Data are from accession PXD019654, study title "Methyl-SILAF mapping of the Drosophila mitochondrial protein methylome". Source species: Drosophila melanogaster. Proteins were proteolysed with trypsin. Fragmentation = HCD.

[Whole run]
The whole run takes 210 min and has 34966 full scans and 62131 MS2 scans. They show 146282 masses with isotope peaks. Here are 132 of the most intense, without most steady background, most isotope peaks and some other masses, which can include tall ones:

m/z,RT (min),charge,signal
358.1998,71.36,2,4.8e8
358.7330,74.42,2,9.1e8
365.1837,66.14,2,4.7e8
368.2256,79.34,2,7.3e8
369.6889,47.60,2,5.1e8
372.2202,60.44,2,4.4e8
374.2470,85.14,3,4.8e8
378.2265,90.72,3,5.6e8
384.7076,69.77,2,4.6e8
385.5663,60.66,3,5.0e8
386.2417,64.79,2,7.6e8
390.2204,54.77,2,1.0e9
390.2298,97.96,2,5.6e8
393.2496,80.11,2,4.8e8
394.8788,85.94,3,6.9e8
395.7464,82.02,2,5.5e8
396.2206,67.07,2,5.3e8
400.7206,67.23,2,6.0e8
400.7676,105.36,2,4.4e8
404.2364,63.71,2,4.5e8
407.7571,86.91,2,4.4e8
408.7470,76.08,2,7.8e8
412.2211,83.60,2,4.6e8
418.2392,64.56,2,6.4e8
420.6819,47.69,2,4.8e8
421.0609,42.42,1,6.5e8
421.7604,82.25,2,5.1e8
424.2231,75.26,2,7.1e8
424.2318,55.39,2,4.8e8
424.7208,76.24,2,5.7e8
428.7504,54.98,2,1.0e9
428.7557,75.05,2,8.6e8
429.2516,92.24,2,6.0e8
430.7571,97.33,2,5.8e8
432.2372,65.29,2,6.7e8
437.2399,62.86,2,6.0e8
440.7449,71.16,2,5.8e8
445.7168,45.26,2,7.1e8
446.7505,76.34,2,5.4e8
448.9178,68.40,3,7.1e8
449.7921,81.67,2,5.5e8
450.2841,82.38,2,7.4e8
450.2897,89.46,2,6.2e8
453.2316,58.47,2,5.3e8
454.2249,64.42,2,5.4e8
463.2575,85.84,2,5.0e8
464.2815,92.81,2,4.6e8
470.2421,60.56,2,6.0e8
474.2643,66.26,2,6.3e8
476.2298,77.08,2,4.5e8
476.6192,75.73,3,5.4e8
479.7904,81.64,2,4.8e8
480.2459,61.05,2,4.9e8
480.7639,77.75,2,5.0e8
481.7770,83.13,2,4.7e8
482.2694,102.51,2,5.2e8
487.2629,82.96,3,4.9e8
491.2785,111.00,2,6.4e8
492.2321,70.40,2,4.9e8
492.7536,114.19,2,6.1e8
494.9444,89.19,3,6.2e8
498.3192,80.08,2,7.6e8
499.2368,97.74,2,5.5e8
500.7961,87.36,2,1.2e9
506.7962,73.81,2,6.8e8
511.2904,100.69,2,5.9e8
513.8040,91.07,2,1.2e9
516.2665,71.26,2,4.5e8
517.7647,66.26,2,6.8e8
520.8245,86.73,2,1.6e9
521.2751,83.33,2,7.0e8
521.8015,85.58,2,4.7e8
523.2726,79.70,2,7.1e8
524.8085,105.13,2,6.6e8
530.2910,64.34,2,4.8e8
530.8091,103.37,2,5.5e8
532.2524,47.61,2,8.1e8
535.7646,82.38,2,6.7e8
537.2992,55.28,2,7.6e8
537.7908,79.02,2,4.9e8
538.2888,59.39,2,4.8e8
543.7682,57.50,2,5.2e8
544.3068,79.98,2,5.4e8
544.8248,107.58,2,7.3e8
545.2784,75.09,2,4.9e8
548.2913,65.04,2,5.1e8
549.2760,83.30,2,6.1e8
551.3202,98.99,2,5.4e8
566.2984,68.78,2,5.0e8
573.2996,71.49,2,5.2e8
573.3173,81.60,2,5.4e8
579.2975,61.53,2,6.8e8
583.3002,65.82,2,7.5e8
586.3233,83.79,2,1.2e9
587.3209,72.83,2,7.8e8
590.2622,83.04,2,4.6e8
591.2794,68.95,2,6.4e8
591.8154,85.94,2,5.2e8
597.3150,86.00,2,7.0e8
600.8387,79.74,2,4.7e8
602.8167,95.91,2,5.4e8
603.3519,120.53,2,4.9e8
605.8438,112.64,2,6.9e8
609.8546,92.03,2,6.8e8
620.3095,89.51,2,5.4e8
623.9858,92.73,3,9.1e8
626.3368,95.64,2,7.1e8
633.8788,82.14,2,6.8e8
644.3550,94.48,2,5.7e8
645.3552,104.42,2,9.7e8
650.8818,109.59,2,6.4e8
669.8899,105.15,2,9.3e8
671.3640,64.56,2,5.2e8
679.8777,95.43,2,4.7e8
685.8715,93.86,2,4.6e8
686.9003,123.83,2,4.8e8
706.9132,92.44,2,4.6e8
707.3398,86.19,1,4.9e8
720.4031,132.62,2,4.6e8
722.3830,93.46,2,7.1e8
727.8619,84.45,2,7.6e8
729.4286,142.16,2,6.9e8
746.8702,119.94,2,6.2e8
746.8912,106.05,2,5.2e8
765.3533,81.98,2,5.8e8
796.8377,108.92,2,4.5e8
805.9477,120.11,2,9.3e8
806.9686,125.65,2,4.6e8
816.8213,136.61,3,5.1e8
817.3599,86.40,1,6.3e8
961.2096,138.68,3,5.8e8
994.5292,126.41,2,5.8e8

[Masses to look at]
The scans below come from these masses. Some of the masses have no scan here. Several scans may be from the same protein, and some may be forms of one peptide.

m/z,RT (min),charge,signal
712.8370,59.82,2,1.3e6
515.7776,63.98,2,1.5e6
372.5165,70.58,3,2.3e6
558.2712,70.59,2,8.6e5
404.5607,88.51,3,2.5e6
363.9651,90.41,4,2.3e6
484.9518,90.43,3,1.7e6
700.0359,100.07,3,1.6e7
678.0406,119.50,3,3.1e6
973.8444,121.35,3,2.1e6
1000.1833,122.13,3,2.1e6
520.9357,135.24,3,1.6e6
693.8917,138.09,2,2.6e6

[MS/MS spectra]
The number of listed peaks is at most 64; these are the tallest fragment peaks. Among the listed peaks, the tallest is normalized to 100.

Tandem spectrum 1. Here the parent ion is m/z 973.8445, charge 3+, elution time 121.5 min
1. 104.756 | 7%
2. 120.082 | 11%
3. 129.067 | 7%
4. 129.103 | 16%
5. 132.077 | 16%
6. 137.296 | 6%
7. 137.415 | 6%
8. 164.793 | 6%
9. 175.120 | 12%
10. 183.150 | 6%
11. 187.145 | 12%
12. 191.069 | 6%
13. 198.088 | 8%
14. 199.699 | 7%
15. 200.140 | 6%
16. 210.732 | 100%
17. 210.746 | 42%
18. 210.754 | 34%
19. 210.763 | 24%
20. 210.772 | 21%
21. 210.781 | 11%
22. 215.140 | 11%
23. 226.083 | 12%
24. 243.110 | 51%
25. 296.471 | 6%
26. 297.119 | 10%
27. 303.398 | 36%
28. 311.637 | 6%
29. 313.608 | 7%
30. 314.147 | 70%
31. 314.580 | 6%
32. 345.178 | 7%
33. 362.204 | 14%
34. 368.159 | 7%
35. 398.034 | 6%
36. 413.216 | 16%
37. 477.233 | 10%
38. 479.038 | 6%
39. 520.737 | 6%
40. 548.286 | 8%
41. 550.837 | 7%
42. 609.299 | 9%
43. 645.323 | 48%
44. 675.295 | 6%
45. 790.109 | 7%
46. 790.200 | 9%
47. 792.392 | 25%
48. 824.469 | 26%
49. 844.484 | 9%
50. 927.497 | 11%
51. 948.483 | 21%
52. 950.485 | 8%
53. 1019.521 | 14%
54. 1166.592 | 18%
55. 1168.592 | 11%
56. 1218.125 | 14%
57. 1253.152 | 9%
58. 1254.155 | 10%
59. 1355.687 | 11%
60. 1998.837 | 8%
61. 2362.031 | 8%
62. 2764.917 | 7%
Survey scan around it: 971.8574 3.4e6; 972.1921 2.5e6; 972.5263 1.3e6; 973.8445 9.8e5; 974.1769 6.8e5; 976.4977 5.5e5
Top hit: NQAVAAAGSYRPQQPLVFAGVFPADQSK picked at isotope +2 (confidence 85%) or anything else (confidence 15%)
Source protein: Translation factor waclaw, mitochondrial (waw, Q9VRH6)
Annotation:
immonium F: 120.082
y1-H2O: 129.103
b2-NH3: 226.083
b2: 243.110
b3-NH3: 297.119
b3: 314.147
y3-NH3: 345.178
y3: 362.204
b4: 413.216
y4: 477.233
b7-NH3: 609.299
y6: 645.323
y7: 792.392
y9: 948.483
y10: 1019.521
y11: 1166.592
b12-H2O: 1168.592
y24++: 1253.152

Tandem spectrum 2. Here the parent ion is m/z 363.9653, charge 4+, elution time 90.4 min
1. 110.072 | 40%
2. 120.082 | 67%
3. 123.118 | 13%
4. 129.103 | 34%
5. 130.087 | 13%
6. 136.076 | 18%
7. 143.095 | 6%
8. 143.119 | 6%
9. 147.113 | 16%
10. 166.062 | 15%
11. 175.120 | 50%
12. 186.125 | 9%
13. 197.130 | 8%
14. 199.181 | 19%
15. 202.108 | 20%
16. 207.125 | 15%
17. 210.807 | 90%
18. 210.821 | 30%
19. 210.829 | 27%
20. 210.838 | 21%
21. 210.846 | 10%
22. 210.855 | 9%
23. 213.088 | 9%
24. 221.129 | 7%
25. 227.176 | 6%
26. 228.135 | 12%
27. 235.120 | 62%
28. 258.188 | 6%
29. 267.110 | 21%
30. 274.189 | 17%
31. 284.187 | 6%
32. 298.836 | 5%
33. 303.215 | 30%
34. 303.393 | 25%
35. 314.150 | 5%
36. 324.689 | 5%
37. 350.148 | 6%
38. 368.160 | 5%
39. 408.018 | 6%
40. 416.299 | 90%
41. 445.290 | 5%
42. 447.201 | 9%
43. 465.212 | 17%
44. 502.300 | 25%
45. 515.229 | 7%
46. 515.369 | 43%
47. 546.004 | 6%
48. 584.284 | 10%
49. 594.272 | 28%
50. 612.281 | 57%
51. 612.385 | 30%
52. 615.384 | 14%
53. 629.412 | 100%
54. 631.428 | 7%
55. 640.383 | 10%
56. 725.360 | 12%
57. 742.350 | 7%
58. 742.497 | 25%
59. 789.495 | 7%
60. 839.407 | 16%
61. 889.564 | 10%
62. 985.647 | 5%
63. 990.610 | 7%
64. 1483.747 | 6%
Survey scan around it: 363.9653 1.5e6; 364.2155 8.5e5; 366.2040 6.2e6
Top hit: VPHETFINVLKR (confidence 99%)
Source protein: Translation factor waclaw, mitochondrial (waw, Q9VRH6)
Annotation:
immonium H: 110.072
immonium F: 120.082
y1: 175.120
b2: 197.130
y4++: 258.188
y2: 303.215
int(HET-H2O): 350.148
int(HET): 368.160
y3: 416.299
y7++: 445.290
int(PHET): 465.212
int(HETF): 515.229
y4: 515.369
int(PHETF): 612.281
y5-NH3: 612.385
y5: 629.412
int(PHETFI): 725.360
y6: 742.497
y7: 889.564
y8: 990.610

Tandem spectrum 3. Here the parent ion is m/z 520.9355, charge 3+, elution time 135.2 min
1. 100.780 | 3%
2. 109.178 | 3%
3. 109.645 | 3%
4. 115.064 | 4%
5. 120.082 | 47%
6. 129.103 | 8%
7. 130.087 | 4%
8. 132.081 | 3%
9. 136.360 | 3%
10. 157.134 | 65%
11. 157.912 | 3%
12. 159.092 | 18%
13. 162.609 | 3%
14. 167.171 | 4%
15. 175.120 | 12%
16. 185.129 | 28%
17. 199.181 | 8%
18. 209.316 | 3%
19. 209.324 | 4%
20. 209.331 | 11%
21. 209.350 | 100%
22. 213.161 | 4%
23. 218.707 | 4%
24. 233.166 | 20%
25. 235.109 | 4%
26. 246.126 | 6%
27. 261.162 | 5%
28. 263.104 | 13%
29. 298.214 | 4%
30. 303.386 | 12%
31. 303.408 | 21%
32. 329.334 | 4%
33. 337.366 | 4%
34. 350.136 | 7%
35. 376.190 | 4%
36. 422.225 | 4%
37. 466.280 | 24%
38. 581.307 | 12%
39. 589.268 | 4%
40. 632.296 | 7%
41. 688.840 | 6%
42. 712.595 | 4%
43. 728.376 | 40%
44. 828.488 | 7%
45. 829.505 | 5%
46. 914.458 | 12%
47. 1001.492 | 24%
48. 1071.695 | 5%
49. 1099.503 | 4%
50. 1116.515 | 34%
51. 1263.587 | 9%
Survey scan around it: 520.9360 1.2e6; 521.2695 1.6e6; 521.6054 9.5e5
Top hit: ALIFDSWFDKYR (confidence 99%)
Source protein: Translation factor waclaw, mitochondrial (waw, Q9VRH6)
Annotation:
immonium F: 120.082
a2: 157.134
immonium W: 159.092
y1: 175.120
b2: 185.129
int(IF-CO): 233.166
int(FD-CO): 235.109
int(IF): 261.162
int(FD): 263.104
b3: 298.214
int(FDS): 350.136
int(IFD): 376.190
y3: 466.280
y4: 581.307
y9++: 632.296
y10++: 688.840
y5: 728.376
y6: 914.458
y7: 1001.492
y8: 1116.515
y9: 1263.587

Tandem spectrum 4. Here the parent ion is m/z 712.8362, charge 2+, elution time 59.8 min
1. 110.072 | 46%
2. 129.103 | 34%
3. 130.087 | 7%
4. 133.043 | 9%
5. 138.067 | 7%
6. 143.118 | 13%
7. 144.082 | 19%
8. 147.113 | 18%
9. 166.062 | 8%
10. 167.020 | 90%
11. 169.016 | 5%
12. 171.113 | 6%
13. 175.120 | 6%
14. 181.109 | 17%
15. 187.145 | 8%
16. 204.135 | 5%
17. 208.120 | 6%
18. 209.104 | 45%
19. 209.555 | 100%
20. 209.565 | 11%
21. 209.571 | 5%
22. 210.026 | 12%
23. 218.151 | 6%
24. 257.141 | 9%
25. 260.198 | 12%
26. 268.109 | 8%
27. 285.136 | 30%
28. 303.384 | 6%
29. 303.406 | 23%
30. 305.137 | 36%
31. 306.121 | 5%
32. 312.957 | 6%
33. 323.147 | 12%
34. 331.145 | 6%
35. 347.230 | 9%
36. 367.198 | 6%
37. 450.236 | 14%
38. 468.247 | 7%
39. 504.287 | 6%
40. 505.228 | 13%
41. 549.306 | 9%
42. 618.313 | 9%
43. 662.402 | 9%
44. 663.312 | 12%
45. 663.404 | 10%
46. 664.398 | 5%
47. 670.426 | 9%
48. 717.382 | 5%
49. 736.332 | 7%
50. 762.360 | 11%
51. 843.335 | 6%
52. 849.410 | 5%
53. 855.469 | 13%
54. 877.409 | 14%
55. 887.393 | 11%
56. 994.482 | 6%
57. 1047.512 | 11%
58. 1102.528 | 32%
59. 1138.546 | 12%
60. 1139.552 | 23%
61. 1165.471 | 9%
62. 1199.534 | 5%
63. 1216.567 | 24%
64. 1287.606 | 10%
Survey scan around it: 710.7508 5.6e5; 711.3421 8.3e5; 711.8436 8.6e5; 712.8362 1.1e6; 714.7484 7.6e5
Top hit: HANPDQVC[Carbamidomethyl]QDLK (confidence 99%)
Source protein: Translation factor waclaw, mitochondrial (waw, Q9VRH6)
Annotation:
immonium H: 110.072
y1-H2O: 129.103
y1-NH3: 130.087
immonium C(cam): 133.043
y1: 147.113
a2: 181.109
b2: 209.104
y2: 260.198
b3-H2O: 305.137
b3-NH3: 306.121
b3: 323.147
y5: 663.312
b7: 762.360
y9: 1102.528
b10: 1165.471
y10-NH3: 1199.534
y10: 1216.567
y11: 1287.606

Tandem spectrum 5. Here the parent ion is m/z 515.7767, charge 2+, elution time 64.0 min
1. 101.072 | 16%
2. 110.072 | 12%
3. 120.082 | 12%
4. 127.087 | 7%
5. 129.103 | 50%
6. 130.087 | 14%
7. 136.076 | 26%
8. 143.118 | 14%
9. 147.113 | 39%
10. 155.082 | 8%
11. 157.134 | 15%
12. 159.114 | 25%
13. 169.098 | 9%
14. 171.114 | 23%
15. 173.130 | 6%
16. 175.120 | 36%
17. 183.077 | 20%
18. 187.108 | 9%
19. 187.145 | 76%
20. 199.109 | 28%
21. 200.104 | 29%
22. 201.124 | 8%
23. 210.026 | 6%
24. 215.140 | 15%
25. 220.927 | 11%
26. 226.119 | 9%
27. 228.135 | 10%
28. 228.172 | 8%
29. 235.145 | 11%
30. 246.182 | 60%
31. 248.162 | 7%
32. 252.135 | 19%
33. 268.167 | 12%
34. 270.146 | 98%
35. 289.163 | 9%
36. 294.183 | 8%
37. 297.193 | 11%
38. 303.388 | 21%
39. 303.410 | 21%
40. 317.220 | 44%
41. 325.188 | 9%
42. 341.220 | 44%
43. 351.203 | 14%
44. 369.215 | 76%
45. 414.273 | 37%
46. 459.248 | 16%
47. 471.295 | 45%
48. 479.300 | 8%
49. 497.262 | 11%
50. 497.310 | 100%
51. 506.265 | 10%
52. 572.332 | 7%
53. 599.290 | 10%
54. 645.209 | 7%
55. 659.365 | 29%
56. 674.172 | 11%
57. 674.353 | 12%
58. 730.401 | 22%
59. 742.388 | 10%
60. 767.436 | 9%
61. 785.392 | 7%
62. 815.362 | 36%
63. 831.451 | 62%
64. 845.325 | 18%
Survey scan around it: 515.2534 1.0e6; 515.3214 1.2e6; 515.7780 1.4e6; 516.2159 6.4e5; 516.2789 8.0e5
Top hit: AQTASIFHR (confidence 99%)
Source protein: Translation factor waclaw, mitochondrial (waw, Q9VRH6)
Annotation:
immonium Q: 101.072
immonium H: 110.072
immonium F: 120.082
y1: 175.120
b2-NH3: 183.077
b2: 200.104
y3: 459.248
y4: 572.332
y5: 659.365
y6: 730.401
y7: 831.451

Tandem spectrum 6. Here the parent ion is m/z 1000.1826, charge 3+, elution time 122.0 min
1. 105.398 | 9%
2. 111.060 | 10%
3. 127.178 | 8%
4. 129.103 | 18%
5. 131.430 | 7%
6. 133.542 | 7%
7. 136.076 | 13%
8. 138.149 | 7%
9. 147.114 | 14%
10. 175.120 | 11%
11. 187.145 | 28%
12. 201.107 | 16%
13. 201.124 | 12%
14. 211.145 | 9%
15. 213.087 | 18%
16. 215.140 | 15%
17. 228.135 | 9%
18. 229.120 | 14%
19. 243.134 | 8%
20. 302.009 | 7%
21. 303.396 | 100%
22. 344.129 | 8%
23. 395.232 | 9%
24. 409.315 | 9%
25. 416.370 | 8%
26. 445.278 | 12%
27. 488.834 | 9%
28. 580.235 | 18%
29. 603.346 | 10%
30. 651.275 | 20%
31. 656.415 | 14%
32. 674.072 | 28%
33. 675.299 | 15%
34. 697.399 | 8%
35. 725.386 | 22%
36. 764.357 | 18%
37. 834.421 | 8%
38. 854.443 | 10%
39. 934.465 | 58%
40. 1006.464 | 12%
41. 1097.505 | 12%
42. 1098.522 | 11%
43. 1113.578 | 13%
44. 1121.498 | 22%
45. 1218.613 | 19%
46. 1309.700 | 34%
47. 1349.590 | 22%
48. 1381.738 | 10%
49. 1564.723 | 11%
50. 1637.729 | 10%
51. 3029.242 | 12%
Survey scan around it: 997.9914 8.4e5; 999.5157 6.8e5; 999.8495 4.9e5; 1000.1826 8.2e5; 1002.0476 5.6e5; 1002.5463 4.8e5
Top hit: SISVLRPAEC[Carbamidomethyl]PVPDVSAGQVGLIAC[Carbamidomethyl]NMR picked at isotope +2 (confidence 90%)
Source protein: Translation factor waclaw, mitochondrial (waw, Q9VRH6)
Annotation:
y1: 175.120
b2: 201.124
y4: 580.235
y5: 651.275
b6: 656.415
y6: 764.357
b16++: 854.443
y8: 934.465
b10: 1113.578
y11: 1218.613
b12: 1309.700

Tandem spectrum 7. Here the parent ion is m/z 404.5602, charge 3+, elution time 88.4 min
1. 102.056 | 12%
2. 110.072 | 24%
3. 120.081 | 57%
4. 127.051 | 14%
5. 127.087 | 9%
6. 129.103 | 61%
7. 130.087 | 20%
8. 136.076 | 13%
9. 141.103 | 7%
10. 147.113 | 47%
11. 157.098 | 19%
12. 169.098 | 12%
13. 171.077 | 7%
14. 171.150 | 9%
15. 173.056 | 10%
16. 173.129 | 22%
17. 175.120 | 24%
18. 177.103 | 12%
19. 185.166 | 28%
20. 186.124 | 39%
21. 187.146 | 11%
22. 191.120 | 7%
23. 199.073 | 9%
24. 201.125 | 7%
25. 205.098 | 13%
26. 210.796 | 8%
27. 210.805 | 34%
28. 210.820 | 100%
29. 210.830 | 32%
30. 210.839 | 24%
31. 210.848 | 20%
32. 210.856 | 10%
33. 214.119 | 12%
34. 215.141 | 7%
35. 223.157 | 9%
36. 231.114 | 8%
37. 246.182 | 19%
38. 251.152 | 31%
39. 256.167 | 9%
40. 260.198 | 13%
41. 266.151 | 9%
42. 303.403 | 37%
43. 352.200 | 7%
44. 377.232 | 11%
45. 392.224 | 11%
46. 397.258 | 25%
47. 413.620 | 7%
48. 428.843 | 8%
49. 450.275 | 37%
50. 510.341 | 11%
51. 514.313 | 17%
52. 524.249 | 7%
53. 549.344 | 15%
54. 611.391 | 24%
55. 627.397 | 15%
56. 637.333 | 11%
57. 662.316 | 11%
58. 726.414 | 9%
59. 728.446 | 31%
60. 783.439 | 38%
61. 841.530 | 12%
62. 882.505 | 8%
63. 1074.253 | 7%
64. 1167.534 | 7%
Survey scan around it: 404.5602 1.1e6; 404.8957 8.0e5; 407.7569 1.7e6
Top hit: ESIVGDTIHLK (confidence 99%)
Source protein: Translation factor waclaw, mitochondrial (waw, Q9VRH6)
Annotation:
a1: 102.056
immonium H: 110.072
y1-H2O: 129.103
y1-NH3: 130.087
y1: 147.113
b2-H2O: 199.073
y2: 260.198
int(TIH): 352.200
y7++: 392.224
y3: 397.258
y4: 510.341
y5: 611.391
y6: 726.414
y7: 783.439
y8: 882.505

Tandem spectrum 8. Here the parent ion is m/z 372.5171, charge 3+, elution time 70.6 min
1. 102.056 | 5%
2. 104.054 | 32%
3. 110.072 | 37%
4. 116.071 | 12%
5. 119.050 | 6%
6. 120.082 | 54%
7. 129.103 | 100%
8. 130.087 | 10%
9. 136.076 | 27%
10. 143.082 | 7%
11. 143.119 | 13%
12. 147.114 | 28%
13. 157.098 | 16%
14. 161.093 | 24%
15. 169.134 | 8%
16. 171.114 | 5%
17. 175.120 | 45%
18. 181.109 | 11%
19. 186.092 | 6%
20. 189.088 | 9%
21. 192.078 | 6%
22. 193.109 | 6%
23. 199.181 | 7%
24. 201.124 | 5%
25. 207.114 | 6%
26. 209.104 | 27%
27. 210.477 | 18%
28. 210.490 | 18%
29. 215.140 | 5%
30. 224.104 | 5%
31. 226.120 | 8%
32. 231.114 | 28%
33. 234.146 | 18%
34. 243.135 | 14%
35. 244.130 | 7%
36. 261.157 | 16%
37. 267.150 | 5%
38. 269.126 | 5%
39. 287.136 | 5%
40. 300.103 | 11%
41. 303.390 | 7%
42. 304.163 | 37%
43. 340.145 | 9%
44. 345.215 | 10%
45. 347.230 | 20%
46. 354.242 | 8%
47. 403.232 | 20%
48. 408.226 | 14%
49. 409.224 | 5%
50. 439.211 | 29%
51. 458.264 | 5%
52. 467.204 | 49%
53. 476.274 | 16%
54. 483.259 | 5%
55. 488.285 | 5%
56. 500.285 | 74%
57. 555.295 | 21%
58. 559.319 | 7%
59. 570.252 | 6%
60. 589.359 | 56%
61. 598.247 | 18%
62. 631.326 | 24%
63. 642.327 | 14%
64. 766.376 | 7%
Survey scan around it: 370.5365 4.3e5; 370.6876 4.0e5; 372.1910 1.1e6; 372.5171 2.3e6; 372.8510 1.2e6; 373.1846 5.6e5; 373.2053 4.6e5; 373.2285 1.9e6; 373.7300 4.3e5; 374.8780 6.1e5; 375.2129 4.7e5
Top hit: EFAHMPVER (confidence 99%)
Source protein: Translation factor waclaw, mitochondrial (waw, Q9VRH6)
Annotation:
a1: 102.056
immonium M: 104.054
immonium H: 110.072
immonium F: 120.082
y1: 175.120
y2-NH3: 287.136
y2: 304.163
int(AHM): 340.145
y3: 403.232
b4-H2O: 467.204
y4-NH3: 483.259
y4: 500.285
b5-H2O: 598.247
y5: 631.326

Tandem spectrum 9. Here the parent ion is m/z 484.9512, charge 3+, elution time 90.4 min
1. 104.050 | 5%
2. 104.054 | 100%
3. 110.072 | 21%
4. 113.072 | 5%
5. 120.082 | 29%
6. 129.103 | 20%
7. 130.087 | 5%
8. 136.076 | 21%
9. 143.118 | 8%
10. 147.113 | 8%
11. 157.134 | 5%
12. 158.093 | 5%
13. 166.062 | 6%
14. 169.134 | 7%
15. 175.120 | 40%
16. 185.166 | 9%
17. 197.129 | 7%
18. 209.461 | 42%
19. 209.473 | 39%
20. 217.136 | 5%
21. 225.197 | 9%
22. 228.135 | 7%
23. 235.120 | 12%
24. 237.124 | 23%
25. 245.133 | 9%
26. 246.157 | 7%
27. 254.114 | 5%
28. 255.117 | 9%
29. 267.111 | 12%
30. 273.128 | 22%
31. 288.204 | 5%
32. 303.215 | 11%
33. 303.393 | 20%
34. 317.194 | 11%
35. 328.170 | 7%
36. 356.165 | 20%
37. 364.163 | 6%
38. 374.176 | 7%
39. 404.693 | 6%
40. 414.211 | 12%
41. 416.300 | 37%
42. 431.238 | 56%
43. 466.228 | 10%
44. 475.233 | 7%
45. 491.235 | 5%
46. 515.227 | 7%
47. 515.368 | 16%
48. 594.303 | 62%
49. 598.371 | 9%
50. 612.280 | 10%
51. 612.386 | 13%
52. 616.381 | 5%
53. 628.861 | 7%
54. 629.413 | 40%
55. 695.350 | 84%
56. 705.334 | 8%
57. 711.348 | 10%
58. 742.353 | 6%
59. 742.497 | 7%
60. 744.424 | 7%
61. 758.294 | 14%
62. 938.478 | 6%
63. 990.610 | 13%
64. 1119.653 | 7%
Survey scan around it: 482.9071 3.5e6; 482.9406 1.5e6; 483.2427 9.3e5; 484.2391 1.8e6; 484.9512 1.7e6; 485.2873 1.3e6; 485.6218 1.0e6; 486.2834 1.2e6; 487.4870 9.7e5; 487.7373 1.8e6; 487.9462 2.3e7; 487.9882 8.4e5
The same neutral mass as scan 2, at another charge and at about the same time. Shared peaks include that scan's b2, y1, y2, y3, y4, y5, y6 and y8.
Top hit: VPHETFINVLKR (confidence 99%)
Source protein: Translation factor waclaw, mitochondrial (waw, Q9VRH6)
Annotation:
immonium H: 110.072
immonium F: 120.082
y1-NH3: 158.093
a2: 169.134
y1: 175.120
b2: 197.129
y2: 303.215
int(PHE): 364.163
y3: 416.300
int(HETF): 515.227
y4: 515.368
int(PHETF): 612.280
y5-NH3: 612.386
y10++: 628.861
y5: 629.413
b6: 711.348
y6: 742.497
b8: 938.478
y8: 990.610
y9: 1119.653

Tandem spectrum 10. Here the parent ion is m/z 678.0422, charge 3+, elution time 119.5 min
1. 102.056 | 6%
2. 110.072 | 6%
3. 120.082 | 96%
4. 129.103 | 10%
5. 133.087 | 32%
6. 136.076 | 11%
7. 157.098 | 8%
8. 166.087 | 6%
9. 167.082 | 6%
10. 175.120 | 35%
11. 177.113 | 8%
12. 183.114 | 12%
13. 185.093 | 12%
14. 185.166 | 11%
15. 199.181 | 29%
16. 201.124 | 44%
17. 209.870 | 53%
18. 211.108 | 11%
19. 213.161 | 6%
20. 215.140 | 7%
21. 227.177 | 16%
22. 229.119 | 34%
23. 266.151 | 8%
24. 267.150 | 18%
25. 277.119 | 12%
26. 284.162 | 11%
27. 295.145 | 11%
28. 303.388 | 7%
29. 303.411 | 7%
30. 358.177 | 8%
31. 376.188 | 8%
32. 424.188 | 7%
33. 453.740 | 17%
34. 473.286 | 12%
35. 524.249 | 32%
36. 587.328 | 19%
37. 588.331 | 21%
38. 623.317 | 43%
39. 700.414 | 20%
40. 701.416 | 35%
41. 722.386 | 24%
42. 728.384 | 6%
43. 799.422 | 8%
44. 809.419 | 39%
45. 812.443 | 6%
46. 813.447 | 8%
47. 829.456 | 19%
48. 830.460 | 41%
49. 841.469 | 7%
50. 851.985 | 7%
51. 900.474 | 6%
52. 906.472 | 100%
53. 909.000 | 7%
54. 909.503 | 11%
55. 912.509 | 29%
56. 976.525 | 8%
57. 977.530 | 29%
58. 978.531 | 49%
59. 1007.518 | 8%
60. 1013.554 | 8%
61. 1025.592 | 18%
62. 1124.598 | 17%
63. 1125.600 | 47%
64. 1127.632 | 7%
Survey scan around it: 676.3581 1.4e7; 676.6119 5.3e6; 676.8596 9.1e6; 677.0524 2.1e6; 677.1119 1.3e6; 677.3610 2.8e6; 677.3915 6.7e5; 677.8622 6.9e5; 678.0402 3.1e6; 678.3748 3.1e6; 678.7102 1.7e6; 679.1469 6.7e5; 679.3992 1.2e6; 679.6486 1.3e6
Top hit: LLEDKELALTPSVVSFDR (confidence 99%)
Source protein: Glycine--tRNA ligase (GlyRS, Q9VUK8)
Annotation:
immonium E: 102.056
immonium F: 120.082
int(PS-CO): 157.098
int(PS-H2O): 167.082
y1: 175.120
int(PS): 185.093
a2: 199.181
int(LT): 215.140
b2: 227.177
int(PSV-H2O): 266.151
int(PSV): 284.162
y8++: 453.740
y4: 524.249
y5: 623.317
y6: 722.386
b6: 728.384
y7: 809.419
b7: 841.469
y8: 906.472
b8: 912.509
y9: 1007.518
b9: 1025.592

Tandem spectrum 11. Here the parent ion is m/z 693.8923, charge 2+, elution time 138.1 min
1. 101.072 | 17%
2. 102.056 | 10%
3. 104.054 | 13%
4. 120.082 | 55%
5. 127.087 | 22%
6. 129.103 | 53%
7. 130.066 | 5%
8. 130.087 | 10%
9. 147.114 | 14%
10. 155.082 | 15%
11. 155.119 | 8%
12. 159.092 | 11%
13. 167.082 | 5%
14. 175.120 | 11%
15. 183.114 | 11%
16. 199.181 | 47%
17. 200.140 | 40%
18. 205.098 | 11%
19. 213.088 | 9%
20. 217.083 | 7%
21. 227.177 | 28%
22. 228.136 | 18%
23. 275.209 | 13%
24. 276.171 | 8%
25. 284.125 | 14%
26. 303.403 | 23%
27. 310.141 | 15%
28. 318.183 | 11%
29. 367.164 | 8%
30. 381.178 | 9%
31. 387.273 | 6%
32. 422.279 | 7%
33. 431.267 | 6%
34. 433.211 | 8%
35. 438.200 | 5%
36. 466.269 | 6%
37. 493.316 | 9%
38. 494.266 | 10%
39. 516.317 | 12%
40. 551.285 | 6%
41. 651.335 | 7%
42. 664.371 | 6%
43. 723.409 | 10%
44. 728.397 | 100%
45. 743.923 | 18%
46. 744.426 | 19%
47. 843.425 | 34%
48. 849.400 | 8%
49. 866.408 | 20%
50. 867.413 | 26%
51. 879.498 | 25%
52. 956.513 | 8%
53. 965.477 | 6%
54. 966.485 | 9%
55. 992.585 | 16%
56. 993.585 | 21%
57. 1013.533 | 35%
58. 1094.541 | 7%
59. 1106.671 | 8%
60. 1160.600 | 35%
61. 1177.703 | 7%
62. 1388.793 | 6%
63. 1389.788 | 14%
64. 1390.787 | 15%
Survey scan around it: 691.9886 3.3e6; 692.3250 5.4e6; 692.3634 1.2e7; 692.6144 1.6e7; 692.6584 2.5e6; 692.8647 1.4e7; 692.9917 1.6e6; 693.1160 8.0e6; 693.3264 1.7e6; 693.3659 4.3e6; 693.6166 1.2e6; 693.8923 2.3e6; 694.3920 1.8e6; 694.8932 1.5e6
Top hit: LLFGIDPDEVLR (confidence 90%)
Source protein: Translation factor waclaw, mitochondrial (waw, Q9VRH6)
Annotation:
immonium E: 102.056
immonium F: 120.082
y1: 175.120
a2: 199.181
b2: 227.177
int(LFG): 318.183
y3: 387.273
b4: 431.267
int(FGID): 433.211
y4: 516.317
y6: 728.397
y7: 843.425
y8: 956.513
y9: 1013.533
y10: 1160.600

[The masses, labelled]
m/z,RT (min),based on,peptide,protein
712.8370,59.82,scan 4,HANPDQVC[Carbamidomethyl]QDLK,waw
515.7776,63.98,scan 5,AQTASIFHR,waw
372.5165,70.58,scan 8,EFAHMPVER,waw
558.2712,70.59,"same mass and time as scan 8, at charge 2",EFAHMPVER,waw
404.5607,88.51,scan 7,ESIVGDTIHLK,waw
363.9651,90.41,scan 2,VPHETFINVLKR,waw
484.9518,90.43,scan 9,VPHETFINVLKR,waw
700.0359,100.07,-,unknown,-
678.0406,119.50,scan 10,LLEDKELALTPSVVSFDR,GlyRS
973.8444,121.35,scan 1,NQAVAAAGSYRPQQPLVFAGVFPADQSK picked at isotope +2,waw
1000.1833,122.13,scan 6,SISVLRPAEC[Carbamidomethyl]PVPDVSAGQVGLIAC[Carbamidomethyl]NMR picked at isotope +2,waw
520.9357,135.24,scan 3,ALIFDSWFDKYR,waw
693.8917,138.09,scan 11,LLFGIDPDEVLR,waw

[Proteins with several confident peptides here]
- Scans 1, 2, 3, 4, 5, 6, 7, 8, 9 and 11: 9 peptides of Translation factor waclaw, mitochondrial (waw, Q9VRH6). These scans cover residues 90-98, 151-159, 231-254, 287-298, 330-357, 361-399 and 685-696 of its 696 residues.